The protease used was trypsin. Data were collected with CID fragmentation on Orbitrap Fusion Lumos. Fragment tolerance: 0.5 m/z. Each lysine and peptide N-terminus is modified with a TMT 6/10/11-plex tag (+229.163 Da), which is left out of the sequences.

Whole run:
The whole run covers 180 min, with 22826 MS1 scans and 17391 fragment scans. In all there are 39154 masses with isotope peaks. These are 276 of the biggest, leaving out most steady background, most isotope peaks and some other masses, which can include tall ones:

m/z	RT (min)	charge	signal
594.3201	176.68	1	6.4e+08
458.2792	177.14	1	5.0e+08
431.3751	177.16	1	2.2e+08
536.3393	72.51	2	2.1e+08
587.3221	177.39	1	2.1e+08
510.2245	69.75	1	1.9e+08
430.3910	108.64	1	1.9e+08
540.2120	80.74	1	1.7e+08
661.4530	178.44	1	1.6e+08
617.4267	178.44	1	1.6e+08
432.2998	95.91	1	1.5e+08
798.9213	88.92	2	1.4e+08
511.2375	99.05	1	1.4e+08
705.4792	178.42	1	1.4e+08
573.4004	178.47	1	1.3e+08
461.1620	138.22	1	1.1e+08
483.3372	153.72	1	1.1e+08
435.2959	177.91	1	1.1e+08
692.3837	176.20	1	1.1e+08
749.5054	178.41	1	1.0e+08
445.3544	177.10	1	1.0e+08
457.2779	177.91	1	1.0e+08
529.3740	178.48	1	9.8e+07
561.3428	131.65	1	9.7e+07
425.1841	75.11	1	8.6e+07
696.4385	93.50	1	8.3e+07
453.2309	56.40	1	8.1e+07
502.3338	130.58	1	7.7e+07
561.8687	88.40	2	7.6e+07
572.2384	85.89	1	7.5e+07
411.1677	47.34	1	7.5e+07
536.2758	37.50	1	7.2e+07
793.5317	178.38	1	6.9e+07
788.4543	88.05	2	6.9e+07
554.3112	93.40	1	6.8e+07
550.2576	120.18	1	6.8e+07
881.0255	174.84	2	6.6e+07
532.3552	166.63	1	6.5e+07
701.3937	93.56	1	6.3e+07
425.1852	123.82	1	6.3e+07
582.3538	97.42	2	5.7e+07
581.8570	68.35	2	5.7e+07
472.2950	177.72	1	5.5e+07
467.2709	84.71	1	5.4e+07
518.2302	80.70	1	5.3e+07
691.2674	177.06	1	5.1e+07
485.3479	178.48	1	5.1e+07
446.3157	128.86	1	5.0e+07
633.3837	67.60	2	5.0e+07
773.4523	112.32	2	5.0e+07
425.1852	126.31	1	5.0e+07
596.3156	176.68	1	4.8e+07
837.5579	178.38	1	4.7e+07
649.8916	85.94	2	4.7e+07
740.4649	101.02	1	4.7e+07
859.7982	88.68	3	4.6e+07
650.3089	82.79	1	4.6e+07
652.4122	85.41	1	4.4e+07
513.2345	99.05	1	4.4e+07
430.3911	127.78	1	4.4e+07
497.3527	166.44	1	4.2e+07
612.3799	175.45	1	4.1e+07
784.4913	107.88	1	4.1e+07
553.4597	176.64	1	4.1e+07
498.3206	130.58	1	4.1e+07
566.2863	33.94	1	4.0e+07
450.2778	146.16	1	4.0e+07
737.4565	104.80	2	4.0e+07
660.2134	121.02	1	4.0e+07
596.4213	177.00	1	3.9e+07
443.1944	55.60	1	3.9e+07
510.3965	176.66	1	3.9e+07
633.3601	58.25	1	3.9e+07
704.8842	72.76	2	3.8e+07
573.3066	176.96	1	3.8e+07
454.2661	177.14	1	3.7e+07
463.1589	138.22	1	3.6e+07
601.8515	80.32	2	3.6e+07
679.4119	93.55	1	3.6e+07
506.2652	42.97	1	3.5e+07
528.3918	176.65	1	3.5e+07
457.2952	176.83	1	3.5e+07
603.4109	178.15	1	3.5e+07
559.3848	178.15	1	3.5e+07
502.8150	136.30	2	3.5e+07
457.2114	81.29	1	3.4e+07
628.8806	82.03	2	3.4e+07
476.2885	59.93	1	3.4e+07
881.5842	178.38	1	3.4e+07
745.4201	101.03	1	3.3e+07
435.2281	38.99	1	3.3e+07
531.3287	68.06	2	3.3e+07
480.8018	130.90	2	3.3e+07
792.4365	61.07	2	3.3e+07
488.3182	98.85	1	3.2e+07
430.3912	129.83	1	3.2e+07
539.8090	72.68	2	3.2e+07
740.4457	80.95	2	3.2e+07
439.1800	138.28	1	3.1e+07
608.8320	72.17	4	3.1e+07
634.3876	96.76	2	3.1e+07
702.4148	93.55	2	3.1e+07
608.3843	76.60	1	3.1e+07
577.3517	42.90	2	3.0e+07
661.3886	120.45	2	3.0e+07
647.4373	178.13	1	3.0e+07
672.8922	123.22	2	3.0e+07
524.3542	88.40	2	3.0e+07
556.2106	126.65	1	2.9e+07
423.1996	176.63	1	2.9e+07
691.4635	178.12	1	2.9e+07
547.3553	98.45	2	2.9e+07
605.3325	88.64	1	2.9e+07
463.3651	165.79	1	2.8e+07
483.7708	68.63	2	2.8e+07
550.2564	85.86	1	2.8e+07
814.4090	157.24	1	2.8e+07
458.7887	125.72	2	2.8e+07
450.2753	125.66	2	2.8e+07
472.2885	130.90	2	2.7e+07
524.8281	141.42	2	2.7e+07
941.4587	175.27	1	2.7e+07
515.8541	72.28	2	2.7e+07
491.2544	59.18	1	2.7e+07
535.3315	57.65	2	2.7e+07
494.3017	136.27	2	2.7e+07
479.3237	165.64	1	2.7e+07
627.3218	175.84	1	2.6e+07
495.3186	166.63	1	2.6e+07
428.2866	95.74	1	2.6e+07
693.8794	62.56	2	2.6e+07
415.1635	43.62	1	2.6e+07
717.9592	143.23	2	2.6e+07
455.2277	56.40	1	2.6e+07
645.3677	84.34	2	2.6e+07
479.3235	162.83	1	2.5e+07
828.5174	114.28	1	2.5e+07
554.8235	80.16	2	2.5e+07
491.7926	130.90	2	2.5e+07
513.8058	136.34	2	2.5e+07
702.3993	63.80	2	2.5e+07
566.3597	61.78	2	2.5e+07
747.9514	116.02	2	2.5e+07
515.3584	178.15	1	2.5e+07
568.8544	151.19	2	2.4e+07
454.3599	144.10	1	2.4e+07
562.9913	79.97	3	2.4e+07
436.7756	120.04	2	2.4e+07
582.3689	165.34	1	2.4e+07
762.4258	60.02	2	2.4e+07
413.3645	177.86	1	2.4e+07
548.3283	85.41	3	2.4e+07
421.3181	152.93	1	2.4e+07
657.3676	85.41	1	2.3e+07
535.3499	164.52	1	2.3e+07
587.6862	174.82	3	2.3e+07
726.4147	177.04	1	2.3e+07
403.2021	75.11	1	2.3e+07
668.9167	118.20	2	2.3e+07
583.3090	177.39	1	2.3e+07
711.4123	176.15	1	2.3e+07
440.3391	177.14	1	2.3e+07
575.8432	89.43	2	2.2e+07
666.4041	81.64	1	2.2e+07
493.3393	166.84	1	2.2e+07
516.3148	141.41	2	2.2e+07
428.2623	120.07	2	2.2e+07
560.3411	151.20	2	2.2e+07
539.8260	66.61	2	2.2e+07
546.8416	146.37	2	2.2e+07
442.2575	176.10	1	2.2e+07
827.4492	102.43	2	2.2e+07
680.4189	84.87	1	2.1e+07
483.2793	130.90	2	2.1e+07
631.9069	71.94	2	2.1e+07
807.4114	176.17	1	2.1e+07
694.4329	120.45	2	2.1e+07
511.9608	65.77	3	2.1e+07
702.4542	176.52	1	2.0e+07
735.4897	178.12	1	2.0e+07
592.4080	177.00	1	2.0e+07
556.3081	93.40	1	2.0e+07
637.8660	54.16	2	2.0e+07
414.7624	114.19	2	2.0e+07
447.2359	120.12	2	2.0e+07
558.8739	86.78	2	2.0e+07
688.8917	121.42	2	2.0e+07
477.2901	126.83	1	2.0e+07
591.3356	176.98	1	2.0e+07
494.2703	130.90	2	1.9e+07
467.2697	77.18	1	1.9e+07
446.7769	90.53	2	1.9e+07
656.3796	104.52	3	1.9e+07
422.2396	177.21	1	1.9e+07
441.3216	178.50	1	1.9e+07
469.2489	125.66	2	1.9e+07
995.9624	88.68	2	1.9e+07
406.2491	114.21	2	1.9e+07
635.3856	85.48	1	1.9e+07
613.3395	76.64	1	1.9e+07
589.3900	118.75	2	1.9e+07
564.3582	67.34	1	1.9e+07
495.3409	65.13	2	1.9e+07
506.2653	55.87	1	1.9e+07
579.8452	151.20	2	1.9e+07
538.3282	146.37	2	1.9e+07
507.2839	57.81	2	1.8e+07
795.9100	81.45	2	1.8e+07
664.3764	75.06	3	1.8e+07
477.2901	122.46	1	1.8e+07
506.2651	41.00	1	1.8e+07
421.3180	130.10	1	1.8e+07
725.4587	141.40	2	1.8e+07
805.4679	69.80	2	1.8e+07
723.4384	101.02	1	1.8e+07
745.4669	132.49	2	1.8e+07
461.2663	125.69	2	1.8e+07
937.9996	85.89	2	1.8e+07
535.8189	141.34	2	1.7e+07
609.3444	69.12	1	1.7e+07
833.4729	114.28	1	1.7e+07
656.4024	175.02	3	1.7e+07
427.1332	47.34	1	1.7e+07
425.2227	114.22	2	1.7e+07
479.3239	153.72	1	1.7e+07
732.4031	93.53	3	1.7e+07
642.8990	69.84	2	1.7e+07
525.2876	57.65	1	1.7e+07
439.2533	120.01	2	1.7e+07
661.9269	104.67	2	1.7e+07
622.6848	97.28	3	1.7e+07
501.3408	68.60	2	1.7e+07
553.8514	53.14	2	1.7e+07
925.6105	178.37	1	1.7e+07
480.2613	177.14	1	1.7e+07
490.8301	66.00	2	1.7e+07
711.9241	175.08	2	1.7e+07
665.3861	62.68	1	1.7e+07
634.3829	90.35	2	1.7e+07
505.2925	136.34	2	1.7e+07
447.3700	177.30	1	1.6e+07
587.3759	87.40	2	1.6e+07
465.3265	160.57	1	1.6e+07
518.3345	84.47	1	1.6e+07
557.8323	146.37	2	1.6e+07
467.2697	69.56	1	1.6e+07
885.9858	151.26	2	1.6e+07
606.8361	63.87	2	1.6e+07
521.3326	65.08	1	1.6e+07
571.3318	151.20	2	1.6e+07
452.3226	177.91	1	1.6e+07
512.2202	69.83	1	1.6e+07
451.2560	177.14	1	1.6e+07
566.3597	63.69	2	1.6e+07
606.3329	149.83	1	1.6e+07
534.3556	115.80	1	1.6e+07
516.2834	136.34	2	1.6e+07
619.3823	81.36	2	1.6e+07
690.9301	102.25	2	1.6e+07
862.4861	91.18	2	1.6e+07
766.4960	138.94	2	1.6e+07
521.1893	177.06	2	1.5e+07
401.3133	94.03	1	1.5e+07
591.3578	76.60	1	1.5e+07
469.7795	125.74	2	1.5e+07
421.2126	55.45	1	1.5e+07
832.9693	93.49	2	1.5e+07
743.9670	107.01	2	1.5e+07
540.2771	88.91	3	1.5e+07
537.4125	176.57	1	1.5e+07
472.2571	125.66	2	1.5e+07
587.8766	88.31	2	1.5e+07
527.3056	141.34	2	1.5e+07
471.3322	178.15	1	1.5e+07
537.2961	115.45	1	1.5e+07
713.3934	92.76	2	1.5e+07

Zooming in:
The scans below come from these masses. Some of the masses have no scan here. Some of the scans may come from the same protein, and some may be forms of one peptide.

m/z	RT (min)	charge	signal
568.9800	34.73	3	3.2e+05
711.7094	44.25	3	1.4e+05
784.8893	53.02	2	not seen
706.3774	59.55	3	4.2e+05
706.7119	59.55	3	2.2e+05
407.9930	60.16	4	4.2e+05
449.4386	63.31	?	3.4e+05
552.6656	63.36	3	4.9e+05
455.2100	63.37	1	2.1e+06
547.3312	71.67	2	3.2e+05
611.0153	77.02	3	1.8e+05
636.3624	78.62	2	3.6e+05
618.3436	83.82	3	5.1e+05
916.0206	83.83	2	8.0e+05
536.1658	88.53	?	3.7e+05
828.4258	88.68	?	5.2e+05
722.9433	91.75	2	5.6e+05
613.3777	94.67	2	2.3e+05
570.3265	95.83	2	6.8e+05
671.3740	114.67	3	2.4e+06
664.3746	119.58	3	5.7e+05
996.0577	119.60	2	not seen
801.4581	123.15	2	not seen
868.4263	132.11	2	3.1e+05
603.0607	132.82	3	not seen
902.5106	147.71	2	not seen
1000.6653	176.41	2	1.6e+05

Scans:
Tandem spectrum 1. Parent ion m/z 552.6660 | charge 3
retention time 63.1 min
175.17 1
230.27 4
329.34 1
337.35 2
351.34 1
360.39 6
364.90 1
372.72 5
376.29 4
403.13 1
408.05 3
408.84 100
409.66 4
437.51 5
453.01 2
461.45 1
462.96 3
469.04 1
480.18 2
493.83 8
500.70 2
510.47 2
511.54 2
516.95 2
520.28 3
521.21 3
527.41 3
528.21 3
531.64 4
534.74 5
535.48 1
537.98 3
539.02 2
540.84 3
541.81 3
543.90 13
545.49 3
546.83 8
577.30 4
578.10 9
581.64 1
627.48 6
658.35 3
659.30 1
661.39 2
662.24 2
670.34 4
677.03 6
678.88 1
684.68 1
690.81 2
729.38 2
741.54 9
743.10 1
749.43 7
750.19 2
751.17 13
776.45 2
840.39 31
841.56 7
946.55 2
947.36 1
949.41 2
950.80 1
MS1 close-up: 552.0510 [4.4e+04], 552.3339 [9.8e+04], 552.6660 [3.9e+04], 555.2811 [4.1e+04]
Fragment matches: 408.84 (b(3)^2), 493.83 (b(5)^2), 546.83 (precursor-H2O^3), 578.10 (b(7)^2), 627.48 (b(8)^2), 670.34 (y(6)), 677.03 (b(9)^2), 741.54 (b(10)^2), 840.39 (y(8)), 841.56 (y(8) M+1)
Peptide candidates:
1. NKDGIPAVVER [very likely]

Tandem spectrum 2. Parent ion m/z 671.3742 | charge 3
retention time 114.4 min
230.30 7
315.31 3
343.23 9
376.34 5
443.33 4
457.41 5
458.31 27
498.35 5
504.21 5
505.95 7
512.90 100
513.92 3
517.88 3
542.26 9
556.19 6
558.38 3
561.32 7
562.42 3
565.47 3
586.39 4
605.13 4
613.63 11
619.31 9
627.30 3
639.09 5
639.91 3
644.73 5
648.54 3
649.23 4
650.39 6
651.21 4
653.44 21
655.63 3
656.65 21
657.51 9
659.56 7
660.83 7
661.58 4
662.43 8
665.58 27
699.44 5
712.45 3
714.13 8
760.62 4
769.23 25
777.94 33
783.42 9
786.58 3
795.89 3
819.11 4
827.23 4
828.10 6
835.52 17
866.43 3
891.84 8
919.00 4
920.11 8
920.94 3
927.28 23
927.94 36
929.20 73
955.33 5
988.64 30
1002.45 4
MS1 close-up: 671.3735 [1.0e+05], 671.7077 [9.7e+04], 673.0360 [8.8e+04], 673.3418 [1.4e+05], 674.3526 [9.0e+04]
Fragment matches: 315.31 (a(1)), 343.23 (b(1)), 376.34 (y(1)), 458.31 (b(2)), 558.38 (a(3)), 586.39 (b(3)), 613.63 (y(9)^2), 619.31 (b(9)^2), 665.58 (precursor-H2O^3), 699.44 (b(4)), 714.13 (y(11)^2), 777.94 (y(12)^2), 783.42 (b(12)^2), 786.58 (b(5)), 835.52 (y(13)^2)
Peptide candidates:
1. IDQLSSDVQTLNAK plus a sodium ion in place of a proton (+21.982 Da), site not determined [very likely]

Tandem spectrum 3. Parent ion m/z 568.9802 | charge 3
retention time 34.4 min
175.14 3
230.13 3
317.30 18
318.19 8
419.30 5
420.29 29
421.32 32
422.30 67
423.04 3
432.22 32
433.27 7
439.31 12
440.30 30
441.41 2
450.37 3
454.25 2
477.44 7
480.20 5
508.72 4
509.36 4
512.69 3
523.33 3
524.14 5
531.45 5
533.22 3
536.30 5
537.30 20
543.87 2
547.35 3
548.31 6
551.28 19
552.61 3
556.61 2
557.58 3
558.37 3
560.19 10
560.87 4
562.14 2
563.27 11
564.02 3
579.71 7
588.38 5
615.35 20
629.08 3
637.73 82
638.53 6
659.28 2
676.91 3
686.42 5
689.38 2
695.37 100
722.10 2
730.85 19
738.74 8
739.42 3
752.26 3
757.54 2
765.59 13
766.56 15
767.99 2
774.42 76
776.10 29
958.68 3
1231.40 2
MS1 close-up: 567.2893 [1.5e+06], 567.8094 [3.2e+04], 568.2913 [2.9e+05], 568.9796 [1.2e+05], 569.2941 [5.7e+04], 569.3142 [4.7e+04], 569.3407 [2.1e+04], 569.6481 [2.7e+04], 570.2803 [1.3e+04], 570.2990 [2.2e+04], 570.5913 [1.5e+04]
Fragment matches: 175.14 (y(1)), 317.30 (y(3) or b(1)), 432.22 (y(4) or b(2)), 524.14 (y(8)^2), 531.45 (b(3)), 547.35 (y(5)), 563.27 (precursor-H2O^3), 637.73 (y(10)^2 or b(8)^2), 695.37 (y(11)^2 or b(9)^2), 730.85 (b(10)^2)
Peptide candidates:
1. SDVQAAKDDAAR [very likely]

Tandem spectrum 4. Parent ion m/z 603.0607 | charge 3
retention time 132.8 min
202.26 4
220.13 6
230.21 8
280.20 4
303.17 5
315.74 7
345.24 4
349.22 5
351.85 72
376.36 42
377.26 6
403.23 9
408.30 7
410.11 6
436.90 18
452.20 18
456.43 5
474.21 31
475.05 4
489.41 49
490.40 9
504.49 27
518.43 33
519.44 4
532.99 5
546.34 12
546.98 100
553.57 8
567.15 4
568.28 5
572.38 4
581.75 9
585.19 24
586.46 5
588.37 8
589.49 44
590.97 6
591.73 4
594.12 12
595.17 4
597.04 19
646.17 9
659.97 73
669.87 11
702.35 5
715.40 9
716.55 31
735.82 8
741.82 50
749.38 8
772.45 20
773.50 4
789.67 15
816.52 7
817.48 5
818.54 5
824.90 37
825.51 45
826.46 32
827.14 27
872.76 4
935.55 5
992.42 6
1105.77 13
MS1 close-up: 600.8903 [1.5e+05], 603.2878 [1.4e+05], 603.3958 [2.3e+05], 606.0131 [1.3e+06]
Fragment matches: 351.85 (b(2)^2), 376.36 (y(1)), 377.26 (y(1) M+1), 408.30 (b(3)^2), 436.90 (b(4)^2), 489.41 (y(2)), 490.40 (y(2) M+1), 518.43 (b(5)^2), 546.98 (b(6)^2), 553.57 (y(8)^2), 659.97 (b(8)^2), 702.35 (b(2)), 715.40 (y(4)), 716.55 (b(9)^2), 772.45 (y(5)), 773.50 (y(5) M+1), 872.76 (b(4)), 935.55 (y(6)), 1105.77 (y(8))
Peptide candidates:
1. KDLGYGLLLK [near certain]

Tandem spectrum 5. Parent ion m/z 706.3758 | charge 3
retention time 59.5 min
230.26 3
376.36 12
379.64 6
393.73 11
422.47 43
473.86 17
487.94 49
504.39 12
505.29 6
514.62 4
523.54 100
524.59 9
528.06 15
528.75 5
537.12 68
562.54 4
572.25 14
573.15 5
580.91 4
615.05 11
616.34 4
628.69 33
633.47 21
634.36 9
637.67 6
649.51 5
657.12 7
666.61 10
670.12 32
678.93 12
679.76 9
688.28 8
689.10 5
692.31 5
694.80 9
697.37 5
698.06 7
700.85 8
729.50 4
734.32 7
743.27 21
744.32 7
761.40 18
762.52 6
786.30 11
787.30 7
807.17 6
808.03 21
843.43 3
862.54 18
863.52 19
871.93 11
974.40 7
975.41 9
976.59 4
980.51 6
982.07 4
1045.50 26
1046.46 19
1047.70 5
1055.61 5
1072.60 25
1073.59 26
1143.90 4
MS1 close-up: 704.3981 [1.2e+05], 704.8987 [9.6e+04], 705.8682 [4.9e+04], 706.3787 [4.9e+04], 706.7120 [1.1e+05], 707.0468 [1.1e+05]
Fragment matches: 376.36 (y(1)), 393.73 (b(4)^2), 422.47 (b(5)^2), 487.94 (b(6)^2), 504.39 (y(2)), 523.54 (b(7)^2), 528.06 (y(7)-H2O^2), 537.12 (y(7)^2), 572.25 (y(8)^2 or b(8)^2), 616.34 (y(3)-NH3), 628.69 (b(9)^2), 633.47 (y(3)), 634.36 (y(3) M+1), 649.51 (b(3)), 666.61 (y(10)^2), 670.12 (b(10)-H2O^2), 678.93 (b(10)^2), 743.27 (b(11)^2), 761.40 (y(4)), 762.52 (y(4) M+1), 786.30 (b(4)), 787.30 (b(4) M+1), 843.43 (b(5)), 862.54 (y(5)), 974.40 (b(6)), 975.41 (y(6)), 976.59 (y(6) M+1), 1045.50 (b(7)), 1046.46 (b(7) M+1), 1055.61 (y(7)-NH3), 1072.60 (y(7)), 1143.90 (y(8))
Peptide candidates:
1. YQQHGMAPLTQEQK [very likely]

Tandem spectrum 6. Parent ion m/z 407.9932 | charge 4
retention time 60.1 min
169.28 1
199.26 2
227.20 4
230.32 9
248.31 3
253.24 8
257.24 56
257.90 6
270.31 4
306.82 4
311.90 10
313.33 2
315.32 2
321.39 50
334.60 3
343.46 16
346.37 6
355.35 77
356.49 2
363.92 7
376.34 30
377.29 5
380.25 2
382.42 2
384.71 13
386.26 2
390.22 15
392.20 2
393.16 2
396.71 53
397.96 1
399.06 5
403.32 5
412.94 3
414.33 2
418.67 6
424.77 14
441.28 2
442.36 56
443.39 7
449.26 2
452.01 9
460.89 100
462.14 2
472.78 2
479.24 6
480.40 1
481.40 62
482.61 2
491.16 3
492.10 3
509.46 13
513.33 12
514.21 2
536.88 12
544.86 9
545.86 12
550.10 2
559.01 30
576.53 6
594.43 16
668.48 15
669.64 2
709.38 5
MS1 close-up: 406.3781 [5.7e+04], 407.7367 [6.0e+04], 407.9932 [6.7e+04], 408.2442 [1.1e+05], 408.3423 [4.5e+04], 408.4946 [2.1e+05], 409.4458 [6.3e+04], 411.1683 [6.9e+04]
Fragment matches: 257.24 (y(2)^2), 306.82 (y(3)^2), 315.32 (a(1)), 321.39 (y(6)^3), 355.35 (y(4)^2), 376.34 (y(1)), 377.29 (y(1) M+1), 396.71 (y(8)^3), 403.32 (b(5)^2), 412.94 (y(5)^2), 414.33 (a(2)), 442.36 (b(2)), 443.39 (b(2) M+1), 452.01 (b(6)-H2O^2), 460.89 (b(6)^2), 481.40 (y(6)^2), 509.46 (b(7)^2), 513.33 (y(2)), 514.21 (y(2) M+1), 536.88 (y(7)-H2O^2), 545.86 (y(7)^2), 559.01 (b(8)^2), 594.43 (y(8)^2 or y(3)-H2O), 668.48 (b(4)), 669.64 (b(4) M+1)
Peptide candidates:
1. LVPEHDPVHK [near certain]

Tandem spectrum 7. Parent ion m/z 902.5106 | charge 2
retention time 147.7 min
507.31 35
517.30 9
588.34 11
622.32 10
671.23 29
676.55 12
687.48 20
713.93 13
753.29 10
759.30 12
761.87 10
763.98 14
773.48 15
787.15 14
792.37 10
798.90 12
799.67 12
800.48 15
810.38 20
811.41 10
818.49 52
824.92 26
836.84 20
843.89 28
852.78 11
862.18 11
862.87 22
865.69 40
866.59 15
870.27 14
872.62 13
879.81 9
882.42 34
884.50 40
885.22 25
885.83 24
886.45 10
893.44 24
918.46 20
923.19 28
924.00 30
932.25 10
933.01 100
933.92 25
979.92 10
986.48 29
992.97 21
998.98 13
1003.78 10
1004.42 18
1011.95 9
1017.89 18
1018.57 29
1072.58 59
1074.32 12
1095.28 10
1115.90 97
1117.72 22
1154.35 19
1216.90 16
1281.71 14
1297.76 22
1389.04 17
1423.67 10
Fragment matches: 507.31 (y(2)), 588.34 (b(3)), 622.32 (y(3)), 687.48 (b(4)), 800.48 (b(5)), 818.49 (y(5)), 893.44 (precursor-H2O^2), 986.48 (b(7)), 1004.42 (y(7)), 1117.72 (y(8)), 1297.76 (b(10))
Peptide candidates:
1. IMNVLGEPVDMK [very likely]

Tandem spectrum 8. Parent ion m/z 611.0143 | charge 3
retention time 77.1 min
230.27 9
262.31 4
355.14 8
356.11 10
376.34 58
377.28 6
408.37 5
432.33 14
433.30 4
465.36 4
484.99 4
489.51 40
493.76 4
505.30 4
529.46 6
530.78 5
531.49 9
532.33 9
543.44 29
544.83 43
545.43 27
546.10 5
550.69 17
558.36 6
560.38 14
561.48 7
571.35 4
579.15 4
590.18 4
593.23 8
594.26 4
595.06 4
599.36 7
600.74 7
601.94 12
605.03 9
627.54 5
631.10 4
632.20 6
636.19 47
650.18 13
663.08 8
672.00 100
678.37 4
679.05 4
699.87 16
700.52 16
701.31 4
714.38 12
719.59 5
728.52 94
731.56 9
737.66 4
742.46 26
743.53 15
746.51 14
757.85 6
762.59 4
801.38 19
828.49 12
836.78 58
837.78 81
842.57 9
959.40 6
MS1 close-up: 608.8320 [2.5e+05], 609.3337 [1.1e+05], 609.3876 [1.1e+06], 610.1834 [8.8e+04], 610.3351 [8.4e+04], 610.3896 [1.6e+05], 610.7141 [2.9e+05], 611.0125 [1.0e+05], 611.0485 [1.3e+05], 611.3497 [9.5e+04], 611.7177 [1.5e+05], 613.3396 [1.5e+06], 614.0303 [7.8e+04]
Fragment matches: 376.34 (y(1)), 377.28 (y(1) M+1), 465.36 (b(7)^2), 489.51 (y(2)), 493.76 (b(8)^2), 543.44 (b(9)^2 or y(3)-NH3), 560.38 (y(3)), 561.48 (y(3) M+1), 605.03 (precursor-H2O^3), 636.19 (b(11)^2), 663.08 (b(12)-H2O^2), 672.00 (b(12)^2), 714.38 (b(5)), 728.52 (b(13)^2), 737.66 (y(12)^2), 746.51 (y(5)), 828.49 (y(6)-NH3), 842.57 (b(6))
Peptide candidates:
1. AGDQIQSGVDAAIK [near certain]

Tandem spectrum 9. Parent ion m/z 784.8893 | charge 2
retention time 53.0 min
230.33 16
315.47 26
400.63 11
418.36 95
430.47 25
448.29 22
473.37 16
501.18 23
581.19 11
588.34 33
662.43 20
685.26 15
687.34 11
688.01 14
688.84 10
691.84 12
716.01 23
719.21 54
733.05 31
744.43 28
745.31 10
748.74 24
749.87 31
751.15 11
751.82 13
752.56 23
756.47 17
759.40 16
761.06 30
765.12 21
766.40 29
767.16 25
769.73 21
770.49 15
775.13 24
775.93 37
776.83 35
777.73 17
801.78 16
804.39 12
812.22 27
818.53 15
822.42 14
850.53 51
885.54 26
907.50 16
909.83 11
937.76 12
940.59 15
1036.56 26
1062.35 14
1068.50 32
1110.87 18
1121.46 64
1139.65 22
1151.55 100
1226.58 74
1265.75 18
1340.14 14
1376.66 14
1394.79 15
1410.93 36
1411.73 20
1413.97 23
Fragment matches: 315.47 (a(1)), 418.36 (y(3)), 430.47 (b(2)), 473.37 (a(3)), 501.18 (b(3)), 588.34 (b(4)), 662.43 (y(5)), 719.21 (y(6)), 775.93 (precursor-H2O^2), 818.53 (y(7)), 850.53 (b(6)), 907.50 (b(7)), 1036.56 (b(8)), 1068.50 (y(9)), 1139.65 (y(10)), 1151.55 (b(9)), 1226.58 (y(11)), 1265.75 (b(10)), 1376.66 (b(11)-H2O), 1394.79 (b(11))
Peptide candidates:
1. LSASYVGEDNER [near certain]

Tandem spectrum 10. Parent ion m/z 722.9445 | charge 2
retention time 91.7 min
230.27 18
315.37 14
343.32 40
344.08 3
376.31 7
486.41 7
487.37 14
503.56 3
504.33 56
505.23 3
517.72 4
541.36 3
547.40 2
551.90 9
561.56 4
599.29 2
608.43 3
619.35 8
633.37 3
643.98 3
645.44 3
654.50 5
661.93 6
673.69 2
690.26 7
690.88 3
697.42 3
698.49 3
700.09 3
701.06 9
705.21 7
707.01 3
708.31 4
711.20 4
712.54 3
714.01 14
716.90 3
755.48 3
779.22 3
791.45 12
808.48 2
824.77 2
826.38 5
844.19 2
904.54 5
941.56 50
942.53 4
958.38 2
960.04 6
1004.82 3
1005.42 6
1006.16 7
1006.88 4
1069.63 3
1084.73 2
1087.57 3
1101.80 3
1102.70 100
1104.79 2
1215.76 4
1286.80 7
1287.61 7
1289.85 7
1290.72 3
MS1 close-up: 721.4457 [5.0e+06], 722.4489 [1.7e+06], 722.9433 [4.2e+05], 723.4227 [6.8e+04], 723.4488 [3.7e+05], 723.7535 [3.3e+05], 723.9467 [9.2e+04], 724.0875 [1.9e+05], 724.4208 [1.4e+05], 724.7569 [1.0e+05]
Fragment matches: 315.37 (a(1)), 343.32 (b(1)), 376.31 (y(1)), 486.41 (y(2)-H2O), 487.37 (y(2)-NH3), 504.33 (y(2)), 505.23 (y(2) M+1), 541.36 (b(3)), 551.90 (y(8)^2), 619.35 (y(3)), 654.50 (b(4)), 714.01 (precursor-H2O^2), 755.48 (b(5)), 791.45 (y(5)), 808.48 (b(6)-H2O), 904.54 (y(6)), 941.56 (b(7)), 942.53 (b(7) M+1), 1069.63 (b(8)), 1102.70 (y(8))
Peptide candidates:
1. LPTLTADQK [near certain]

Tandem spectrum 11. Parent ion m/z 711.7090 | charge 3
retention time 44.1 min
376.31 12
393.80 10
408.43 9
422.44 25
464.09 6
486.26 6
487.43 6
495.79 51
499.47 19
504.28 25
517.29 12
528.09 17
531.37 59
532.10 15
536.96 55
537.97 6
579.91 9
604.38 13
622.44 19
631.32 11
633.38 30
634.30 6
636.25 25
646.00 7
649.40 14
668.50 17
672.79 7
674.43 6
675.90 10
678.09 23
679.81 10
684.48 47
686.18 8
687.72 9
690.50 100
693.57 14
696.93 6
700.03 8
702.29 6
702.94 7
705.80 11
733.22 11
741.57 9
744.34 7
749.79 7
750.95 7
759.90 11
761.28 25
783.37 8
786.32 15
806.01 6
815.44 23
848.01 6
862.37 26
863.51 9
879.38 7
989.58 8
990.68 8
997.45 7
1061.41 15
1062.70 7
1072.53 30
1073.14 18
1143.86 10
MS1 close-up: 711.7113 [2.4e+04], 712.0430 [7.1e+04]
Relative to scan 5, this peptide measures about 16.00 Da heavier. Recurring here: scan 5's b(5)^2, y(1), y(2), y(3), y(4), y(5), y(7) and y(7)^2. Moved by the same mass, divided by the ion's charge: scan 5's b(7) to 1061.41, b(7)^2 to 531.37, b(9)^2 to 636.25, b(11)^2 to 750.95, y(10)^2 to 674.43.
Fragment matches: 376.31 (y(1)), 393.80 (b(4)^2), 422.44 (b(5)^2), 486.26 (y(2)-H2O), 495.79 (b(6)^2 or y(11)^3), 504.28 (y(2)), 531.37 (b(7)^2), 536.96 (y(7)^2), 579.91 (b(8)^2), 631.32 (b(3)-H2O), 633.38 (y(3)), 634.30 (y(3) M+1), 636.25 (b(9)^2), 646.00 (y(9)^2), 649.40 (b(3)), 674.43 (y(10)^2), 705.80 (precursor-H2O^3), 744.34 (y(4)-NH3), 750.95 (b(11)^2), 761.28 (y(4)), 786.32 (b(4)), 815.44 (b(12)^2), 862.37 (y(5)), 863.51 (y(5) M+1), 879.38 (b(13)^2), 1061.41 (b(7)), 1072.53 (y(7))
Peptide candidates:
1. YQQHGM(+15.99)APLTQEQK [near certain]

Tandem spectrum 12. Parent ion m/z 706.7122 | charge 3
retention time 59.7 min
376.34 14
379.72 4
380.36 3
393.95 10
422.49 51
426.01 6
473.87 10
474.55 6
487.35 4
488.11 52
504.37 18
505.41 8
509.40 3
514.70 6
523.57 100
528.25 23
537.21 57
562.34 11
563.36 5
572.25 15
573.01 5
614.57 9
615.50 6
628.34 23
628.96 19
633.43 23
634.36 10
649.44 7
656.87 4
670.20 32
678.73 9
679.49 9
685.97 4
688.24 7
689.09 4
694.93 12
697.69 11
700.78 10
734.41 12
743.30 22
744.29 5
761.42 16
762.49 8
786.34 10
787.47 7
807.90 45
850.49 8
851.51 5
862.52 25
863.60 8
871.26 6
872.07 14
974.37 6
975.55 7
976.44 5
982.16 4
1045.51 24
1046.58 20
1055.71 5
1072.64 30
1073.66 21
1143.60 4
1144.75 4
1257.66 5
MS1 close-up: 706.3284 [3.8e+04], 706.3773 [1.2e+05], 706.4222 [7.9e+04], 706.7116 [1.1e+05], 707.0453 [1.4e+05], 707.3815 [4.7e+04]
Fragment matches: 376.34 (y(1)), 393.95 (b(4)^2), 422.49 (b(5)^2), 487.35 (y(2)-NH3), 488.11 (b(6)^2), 504.37 (y(2)), 505.41 (y(2) M+1), 523.57 (b(7)^2), 537.21 (y(7)^2), 572.25 (y(8)^2 or b(8)^2), 628.34 (b(9)^2), 633.43 (y(3)), 634.36 (y(3) M+1), 649.44 (b(3)), 678.73 (b(10)^2), 700.78 (precursor-H2O^3), 761.42 (y(4)), 762.49 (y(4) M+1), 786.34 (b(4)), 807.90 (b(12)^2), 862.52 (y(5)), 863.60 (y(5) M+1), 974.37 (b(6)), 975.55 (y(6)), 976.44 (y(6) M+1), 1045.51 (b(7)), 1046.58 (b(7) M+1), 1072.64 (y(7)), 1073.66 (y(7) M+1), 1143.60 (y(8)), 1257.66 (y(9)-NH3)
Peptide candidates:
1. YQQHGMAPLTQEQK picked at isotope +1 [likely]
2. YQQHGMAPLTQ(+0.98)EQK [long shot]

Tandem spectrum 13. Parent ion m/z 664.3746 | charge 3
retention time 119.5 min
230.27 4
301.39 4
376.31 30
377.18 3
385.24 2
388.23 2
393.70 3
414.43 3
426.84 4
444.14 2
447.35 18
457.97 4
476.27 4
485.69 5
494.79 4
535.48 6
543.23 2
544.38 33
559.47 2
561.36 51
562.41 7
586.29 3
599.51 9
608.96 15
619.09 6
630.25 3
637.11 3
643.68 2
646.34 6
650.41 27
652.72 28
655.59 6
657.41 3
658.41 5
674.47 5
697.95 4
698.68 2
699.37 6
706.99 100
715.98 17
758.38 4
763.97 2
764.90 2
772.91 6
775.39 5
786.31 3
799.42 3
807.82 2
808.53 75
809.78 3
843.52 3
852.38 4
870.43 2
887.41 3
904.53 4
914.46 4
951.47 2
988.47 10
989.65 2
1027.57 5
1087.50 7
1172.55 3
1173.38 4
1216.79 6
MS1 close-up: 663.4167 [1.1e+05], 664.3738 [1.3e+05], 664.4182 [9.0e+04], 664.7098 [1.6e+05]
Relative to scan 2, this peptide measures about 21.00 Da lighter. Shared peaks include scan 2's b(3), b(4) and y(1). Shifted by that mass, divided by the ion's charge: that scan's b(9)^2 to 608.96, b(12)^2 to 772.91.
Fragment matches: 376.31 (y(1)), 377.18 (y(1) M+1), 388.23 (y(5)^2), 447.35 (y(2)), 494.79 (b(7)^2), 544.38 (b(8)^2), 561.36 (y(3)), 562.41 (y(3) M+1), 586.29 (b(3)), 608.96 (b(9)^2), 650.41 (b(10)-H2O^2), 657.41 (y(4)-NH3), 674.47 (y(4)), 699.37 (b(4)), 706.99 (b(11)-H2O^2), 715.98 (b(11)^2), 772.91 (b(12)^2), 775.39 (y(5)), 808.53 (b(13)^2), 904.53 (y(6)), 988.47 (b(7)), 989.65 (b(7) M+1), 1087.50 (b(8))
Peptide candidates:
1. IDQLSSDVQ(+0.98)TLNAK [near certain]

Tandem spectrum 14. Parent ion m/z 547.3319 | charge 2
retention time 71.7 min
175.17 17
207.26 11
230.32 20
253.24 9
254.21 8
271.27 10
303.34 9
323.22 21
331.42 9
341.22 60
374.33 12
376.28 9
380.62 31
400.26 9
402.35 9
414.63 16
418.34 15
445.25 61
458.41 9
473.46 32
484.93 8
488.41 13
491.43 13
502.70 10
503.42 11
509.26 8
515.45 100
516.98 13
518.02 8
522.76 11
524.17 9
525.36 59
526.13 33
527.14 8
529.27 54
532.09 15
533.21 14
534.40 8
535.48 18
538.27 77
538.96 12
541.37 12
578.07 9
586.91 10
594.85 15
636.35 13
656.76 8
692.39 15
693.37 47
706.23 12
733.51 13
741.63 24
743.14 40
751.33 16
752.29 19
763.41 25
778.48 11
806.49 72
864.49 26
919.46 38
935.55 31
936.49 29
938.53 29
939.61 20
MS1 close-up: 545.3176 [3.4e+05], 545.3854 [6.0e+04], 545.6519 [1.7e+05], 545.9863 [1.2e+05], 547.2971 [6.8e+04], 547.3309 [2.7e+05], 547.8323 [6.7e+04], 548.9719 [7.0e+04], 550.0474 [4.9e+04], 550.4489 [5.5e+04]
Fragment matches: 175.17 (y(1)), 374.33 (a(2)), 402.35 (b(2)), 445.25 (a(3)), 458.41 (y(4)), 473.46 (b(3)), 538.27 (precursor-H2O^2), 636.35 (b(4)), 692.39 (y(6)), 693.37 (b(5)), 763.41 (y(7)), 778.48 (a(6)), 806.49 (b(6)), 919.46 (b(7))
Peptide candidates:
1. TAAYGLLR [near certain]

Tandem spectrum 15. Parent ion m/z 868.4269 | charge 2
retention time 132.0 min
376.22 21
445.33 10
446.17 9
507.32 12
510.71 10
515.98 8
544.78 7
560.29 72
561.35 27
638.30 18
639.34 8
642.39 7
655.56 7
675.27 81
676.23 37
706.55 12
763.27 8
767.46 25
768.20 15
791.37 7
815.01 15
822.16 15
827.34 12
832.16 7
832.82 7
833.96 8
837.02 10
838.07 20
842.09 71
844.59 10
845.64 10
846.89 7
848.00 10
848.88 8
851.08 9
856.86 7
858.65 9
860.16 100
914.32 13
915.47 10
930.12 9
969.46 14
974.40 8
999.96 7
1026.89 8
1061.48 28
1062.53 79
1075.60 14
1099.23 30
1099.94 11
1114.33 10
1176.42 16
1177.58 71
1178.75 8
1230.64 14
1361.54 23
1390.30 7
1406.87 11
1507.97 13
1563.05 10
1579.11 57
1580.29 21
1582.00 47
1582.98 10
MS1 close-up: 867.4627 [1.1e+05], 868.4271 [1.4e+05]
Fragment matches: 376.22 (y(1)), 445.33 (b(2)), 507.32 (y(2)), 560.29 (b(3)), 561.35 (b(3) M+1), 638.30 (y(3)), 639.34 (y(3) M+1), 675.27 (b(4)), 676.23 (b(4) M+1), 767.46 (y(4)), 914.32 (y(5)), 969.46 (b(6)), 1061.48 (y(6)), 1176.42 (y(7))
Peptide candidates:
1. TNDDFFEMMK [near certain]

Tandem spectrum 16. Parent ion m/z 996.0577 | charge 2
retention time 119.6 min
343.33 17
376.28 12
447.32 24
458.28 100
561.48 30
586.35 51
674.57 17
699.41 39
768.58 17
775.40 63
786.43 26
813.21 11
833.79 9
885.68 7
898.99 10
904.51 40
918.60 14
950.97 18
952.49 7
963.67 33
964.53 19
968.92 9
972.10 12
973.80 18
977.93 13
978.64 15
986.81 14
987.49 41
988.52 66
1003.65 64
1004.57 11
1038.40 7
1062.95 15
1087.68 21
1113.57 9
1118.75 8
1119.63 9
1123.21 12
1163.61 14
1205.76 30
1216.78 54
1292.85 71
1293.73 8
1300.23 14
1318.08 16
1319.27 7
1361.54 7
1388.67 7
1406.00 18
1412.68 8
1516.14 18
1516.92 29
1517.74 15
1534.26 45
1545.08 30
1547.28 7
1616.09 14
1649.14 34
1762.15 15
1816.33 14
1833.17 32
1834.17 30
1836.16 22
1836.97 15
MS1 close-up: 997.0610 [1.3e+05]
The same neutral mass as scan 13, at another charge and at about the same time. The peaks in common include that scan's b(7), b(8), y(1), y(2), y(3), y(4), y(5) and y(6).
Fragment matches: 343.33 (b(1)), 376.28 (y(1)), 447.32 (y(2)), 458.28 (b(2)), 561.48 (y(3)), 586.35 (b(3)), 674.57 (y(4)), 699.41 (b(4)), 768.58 (b(5)-H2O), 775.40 (y(5)), 786.43 (b(5)), 904.51 (y(6)), 987.49 (precursor-H2O^2), 988.52 (b(7)), 1003.65 (y(7)), 1004.57 (y(7) M+1), 1087.68 (b(8)), 1118.75 (y(8)), 1205.76 (y(9)), 1216.78 (b(9)), 1292.85 (y(10)), 1293.73 (y(10) M+1), 1388.67 (y(11)-NH3), 1406.00 (y(11)), 1412.68 (b(11)-H2O), 1516.92 (y(12)-NH3 or a(12)), 1534.26 (y(12)), 1545.08 (b(12)), 1616.09 (b(13)), 1649.14 (y(13))
Peptide candidates:
1. IDQLSSDVQ(+0.98)TLNAK [near certain]

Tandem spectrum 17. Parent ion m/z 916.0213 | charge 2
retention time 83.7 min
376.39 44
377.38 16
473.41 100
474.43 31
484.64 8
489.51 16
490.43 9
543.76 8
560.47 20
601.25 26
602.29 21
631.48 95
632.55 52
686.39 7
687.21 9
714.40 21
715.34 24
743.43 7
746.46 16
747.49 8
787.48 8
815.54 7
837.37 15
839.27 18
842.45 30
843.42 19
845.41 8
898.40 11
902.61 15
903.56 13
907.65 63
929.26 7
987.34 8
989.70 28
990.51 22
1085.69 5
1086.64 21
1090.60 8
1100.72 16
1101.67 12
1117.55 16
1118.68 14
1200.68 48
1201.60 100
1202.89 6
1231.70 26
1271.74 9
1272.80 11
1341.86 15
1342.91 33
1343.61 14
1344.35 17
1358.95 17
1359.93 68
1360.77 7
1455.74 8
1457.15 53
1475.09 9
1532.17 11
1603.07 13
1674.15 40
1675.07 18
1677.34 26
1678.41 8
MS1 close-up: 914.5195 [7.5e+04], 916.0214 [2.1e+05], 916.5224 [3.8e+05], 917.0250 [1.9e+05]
Same neutral mass as scan 8, at another charge, but 7 min later. Shared peaks include scan 8's b(5), b(6), y(1), y(2), y(3) and y(5).
Fragment matches: 376.39 (y(1)), 377.38 (y(1) M+1), 473.41 (b(3)), 474.43 (b(3) M+1), 489.51 (y(2)), 560.47 (y(3)), 601.25 (b(4)), 631.48 (y(4)), 632.55 (y(4) M+1), 686.39 (a(5)), 714.40 (b(5)), 746.46 (y(5)), 747.49 (y(5) M+1), 842.45 (b(6)), 843.42 (b(6) M+1), 845.41 (y(6)), 902.61 (y(7)), 989.70 (y(8)), 990.51 (y(8) M+1), 1085.69 (b(9)), 1100.72 (y(9)-NH3), 1101.67 (y(9)-NH3 M+1), 1117.55 (y(9)), 1118.68 (y(9) M+1), 1200.68 (b(10)), 1271.74 (b(11)), 1341.86 (y(11)-NH3), 1342.91 (b(12)), 1358.95 (y(11))
Peptide candidates:
1. AGDQIQSGVDAAIK [near certain]

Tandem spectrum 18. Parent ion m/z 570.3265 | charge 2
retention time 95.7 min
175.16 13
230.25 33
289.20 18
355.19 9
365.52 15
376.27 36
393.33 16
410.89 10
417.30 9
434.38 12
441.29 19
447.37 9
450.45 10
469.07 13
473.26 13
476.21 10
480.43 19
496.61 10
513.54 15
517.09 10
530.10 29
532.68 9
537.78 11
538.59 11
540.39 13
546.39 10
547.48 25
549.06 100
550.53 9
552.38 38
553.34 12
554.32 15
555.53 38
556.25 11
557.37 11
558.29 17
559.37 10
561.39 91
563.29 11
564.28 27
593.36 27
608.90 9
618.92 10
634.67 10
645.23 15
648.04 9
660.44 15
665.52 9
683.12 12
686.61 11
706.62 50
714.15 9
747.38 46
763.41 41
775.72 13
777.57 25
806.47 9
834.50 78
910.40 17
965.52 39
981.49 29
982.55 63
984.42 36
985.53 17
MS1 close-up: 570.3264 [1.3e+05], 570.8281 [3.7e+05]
Fragment matches: 175.16 (y(1)), 393.33 (b(1)), 434.38 (y(4)), 480.43 (b(2)), 547.48 (y(5)), 561.39 (precursor-H2O^2), 593.36 (b(3)), 660.44 (y(6)), 706.62 (b(4)), 747.38 (y(7)), 763.41 (b(5)), 834.50 (b(6)), 965.52 (b(7))
Peptide candidates:
1. YSLLGAMR [near certain]

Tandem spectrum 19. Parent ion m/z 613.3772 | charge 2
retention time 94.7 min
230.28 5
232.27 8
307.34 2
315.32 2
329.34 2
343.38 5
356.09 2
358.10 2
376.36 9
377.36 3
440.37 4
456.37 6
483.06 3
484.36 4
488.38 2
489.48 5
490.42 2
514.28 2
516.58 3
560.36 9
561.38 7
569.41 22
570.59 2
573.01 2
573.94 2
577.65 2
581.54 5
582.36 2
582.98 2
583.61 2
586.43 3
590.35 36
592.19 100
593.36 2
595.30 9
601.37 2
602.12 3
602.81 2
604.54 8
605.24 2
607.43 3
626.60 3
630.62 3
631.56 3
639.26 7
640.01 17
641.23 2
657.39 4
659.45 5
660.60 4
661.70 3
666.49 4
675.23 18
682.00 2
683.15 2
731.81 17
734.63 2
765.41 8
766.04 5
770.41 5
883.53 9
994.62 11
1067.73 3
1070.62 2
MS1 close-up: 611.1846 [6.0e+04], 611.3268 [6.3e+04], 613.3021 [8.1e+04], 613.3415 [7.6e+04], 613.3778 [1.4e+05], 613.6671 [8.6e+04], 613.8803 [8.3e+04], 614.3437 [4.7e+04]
Fragment matches: 232.27 (y(2)), 315.32 (a(1)), 343.38 (b(1)), 456.37 (b(2)), 560.36 (y(5)), 569.41 (b(3)), 570.59 (b(3) M+1), 604.54 (precursor-H2O^2), 639.26 (y(6)-H2O), 657.39 (y(6)), 666.49 (b(4)), 770.41 (y(7)), 883.53 (y(8)), 994.62 (b(7))
Peptide candidates:
1. IILPVNDGR [near certain]

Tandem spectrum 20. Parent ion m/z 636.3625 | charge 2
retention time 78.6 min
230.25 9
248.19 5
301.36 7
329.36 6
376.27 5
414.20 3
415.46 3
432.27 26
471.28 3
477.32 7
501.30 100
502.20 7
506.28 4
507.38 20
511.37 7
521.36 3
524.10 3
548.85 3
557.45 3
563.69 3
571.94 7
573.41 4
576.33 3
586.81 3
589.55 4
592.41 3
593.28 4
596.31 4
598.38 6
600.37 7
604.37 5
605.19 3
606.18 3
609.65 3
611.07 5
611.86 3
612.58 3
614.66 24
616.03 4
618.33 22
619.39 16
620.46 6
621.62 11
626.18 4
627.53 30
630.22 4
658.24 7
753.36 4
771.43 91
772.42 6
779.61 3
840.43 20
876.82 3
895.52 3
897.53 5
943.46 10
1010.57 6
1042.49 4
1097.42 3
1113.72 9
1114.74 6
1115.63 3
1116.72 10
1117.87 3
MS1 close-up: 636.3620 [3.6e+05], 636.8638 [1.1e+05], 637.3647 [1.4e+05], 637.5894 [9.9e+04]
Fragment matches: 329.36 (b(1)), 414.20 (y(4)-H2O), 432.27 (y(4)), 501.30 (b(3)), 502.20 (b(3) M+1), 596.31 (b(4)-H2O), 627.53 (precursor-H2O^2), 753.36 (y(7)-H2O), 771.43 (y(7)), 772.42 (y(7) M+1), 840.43 (b(6)), 897.53 (b(7)), 943.46 (y(9)), 1010.57 (b(8))
Peptide candidates:
1. VGDLPEGLSR [near certain]

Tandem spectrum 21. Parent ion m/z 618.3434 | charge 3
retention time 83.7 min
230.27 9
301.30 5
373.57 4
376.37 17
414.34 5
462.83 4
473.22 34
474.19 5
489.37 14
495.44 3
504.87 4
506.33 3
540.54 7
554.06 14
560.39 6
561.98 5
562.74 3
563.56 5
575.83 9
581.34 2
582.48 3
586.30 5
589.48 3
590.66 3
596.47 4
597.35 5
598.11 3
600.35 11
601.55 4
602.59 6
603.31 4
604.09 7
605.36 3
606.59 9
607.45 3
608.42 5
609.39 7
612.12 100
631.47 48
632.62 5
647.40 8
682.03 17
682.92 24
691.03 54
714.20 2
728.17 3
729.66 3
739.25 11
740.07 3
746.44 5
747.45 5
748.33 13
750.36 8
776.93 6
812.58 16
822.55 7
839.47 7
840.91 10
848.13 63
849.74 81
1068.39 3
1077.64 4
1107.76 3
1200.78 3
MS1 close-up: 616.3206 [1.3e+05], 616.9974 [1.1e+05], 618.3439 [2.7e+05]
Fragment matches: no assignments
Peptide candidates: not identified

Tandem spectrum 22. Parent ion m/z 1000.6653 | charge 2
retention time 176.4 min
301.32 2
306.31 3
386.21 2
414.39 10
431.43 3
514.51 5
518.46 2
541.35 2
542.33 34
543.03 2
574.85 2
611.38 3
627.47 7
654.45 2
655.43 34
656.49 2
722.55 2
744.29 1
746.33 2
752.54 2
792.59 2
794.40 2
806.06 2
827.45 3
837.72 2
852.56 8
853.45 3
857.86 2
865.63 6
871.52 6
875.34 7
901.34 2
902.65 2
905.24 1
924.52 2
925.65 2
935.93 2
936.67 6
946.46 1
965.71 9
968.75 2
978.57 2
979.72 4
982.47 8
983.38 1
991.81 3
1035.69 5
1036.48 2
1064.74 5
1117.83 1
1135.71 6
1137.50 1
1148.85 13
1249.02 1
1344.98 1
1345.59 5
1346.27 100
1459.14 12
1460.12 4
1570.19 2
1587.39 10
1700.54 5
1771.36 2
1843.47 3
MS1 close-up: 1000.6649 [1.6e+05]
Fragment matches: 301.32 (b(1)), 414.39 (b(2)), 542.33 (b(3)), 627.47 (a(4)), 655.43 (b(4)), 852.56 (y(8)), 853.45 (y(8) M+1), 865.63 (b(6)), 936.67 (b(7)), 965.71 (y(9)), 991.81 (precursor-H2O^2), 1035.69 (b(8)), 1064.74 (y(10)), 1135.71 (y(11)), 1148.85 (b(9)), 1344.98 (b(11)), 1346.27 (y(13)), 1459.14 (y(14)), 1460.12 (y(14) M+1), 1587.39 (y(15))
Peptide candidates:
1. ALQLPIAVLPVAALLLR [near certain]

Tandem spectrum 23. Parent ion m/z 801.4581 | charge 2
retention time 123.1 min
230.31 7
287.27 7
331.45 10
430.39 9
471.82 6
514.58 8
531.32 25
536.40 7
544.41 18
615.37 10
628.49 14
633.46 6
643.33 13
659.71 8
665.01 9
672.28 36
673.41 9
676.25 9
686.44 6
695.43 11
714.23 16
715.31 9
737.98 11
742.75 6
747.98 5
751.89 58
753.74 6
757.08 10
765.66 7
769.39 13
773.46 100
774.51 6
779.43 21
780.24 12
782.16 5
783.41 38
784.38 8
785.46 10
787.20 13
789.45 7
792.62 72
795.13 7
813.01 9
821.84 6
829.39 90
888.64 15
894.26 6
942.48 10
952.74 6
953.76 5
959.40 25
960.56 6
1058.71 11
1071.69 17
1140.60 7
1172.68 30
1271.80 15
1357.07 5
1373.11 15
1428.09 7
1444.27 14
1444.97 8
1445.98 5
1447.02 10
Fragment matches: 430.39 (b(2)), 531.32 (y(5)), 544.41 (b(3)), 615.37 (a(4)), 643.33 (b(4)), 686.44 (a(5)), 714.23 (b(5)), 715.31 (b(5) M+1), 773.46 (y(7)), 774.51 (y(7) M+1), 792.62 (precursor-H2O^2), 829.39 (b(6)), 888.64 (y(8)), 942.48 (b(7)), 959.40 (y(9)), 960.56 (y(9) M+1), 1058.71 (y(10)), 1071.69 (b(8)), 1140.60 (b(9)-H2O), 1172.68 (y(11)), 1271.80 (y(12))
Peptide candidates:
1. TVNVADIESVVAR [near certain]

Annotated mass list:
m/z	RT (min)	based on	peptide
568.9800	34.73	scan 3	SDVQAAKDDAAR
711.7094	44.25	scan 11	YQQHGM(+15.99)APLTQEQK
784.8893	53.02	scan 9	LSASYVGEDNER
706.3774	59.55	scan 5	YQQHGMAPLTQEQK
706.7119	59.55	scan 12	YQQHGMAPLTQEQK picked at isotope +1 (uncertain)
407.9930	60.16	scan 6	LVPEHDPVHK
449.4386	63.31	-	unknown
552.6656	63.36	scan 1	NKDGIPAVVER
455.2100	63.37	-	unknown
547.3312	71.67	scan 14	TAAYGLLR
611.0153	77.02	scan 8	AGDQIQSGVDAAIK
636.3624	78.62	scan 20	VGDLPEGLSR
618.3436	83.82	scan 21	unknown
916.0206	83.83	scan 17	AGDQIQSGVDAAIK
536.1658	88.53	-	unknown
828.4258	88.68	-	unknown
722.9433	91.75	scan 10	LPTLTADQK
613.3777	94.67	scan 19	IILPVNDGR
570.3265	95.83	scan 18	YSLLGAMR
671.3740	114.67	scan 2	IDQLSSDVQTLNAK, carrying a sodium ion in place of a proton (+21.982 Da) at an undetermined site
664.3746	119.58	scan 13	IDQLSSDVQ(+0.98)TLNAK
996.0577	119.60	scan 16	IDQLSSDVQ(+0.98)TLNAK
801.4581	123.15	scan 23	TVNVADIESVVAR
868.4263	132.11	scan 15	TNDDFFEMMK
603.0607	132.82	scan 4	KDLGYGLLLK
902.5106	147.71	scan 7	IMNVLGEPVDMK
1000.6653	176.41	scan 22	ALQLPIAVLPVAALLLR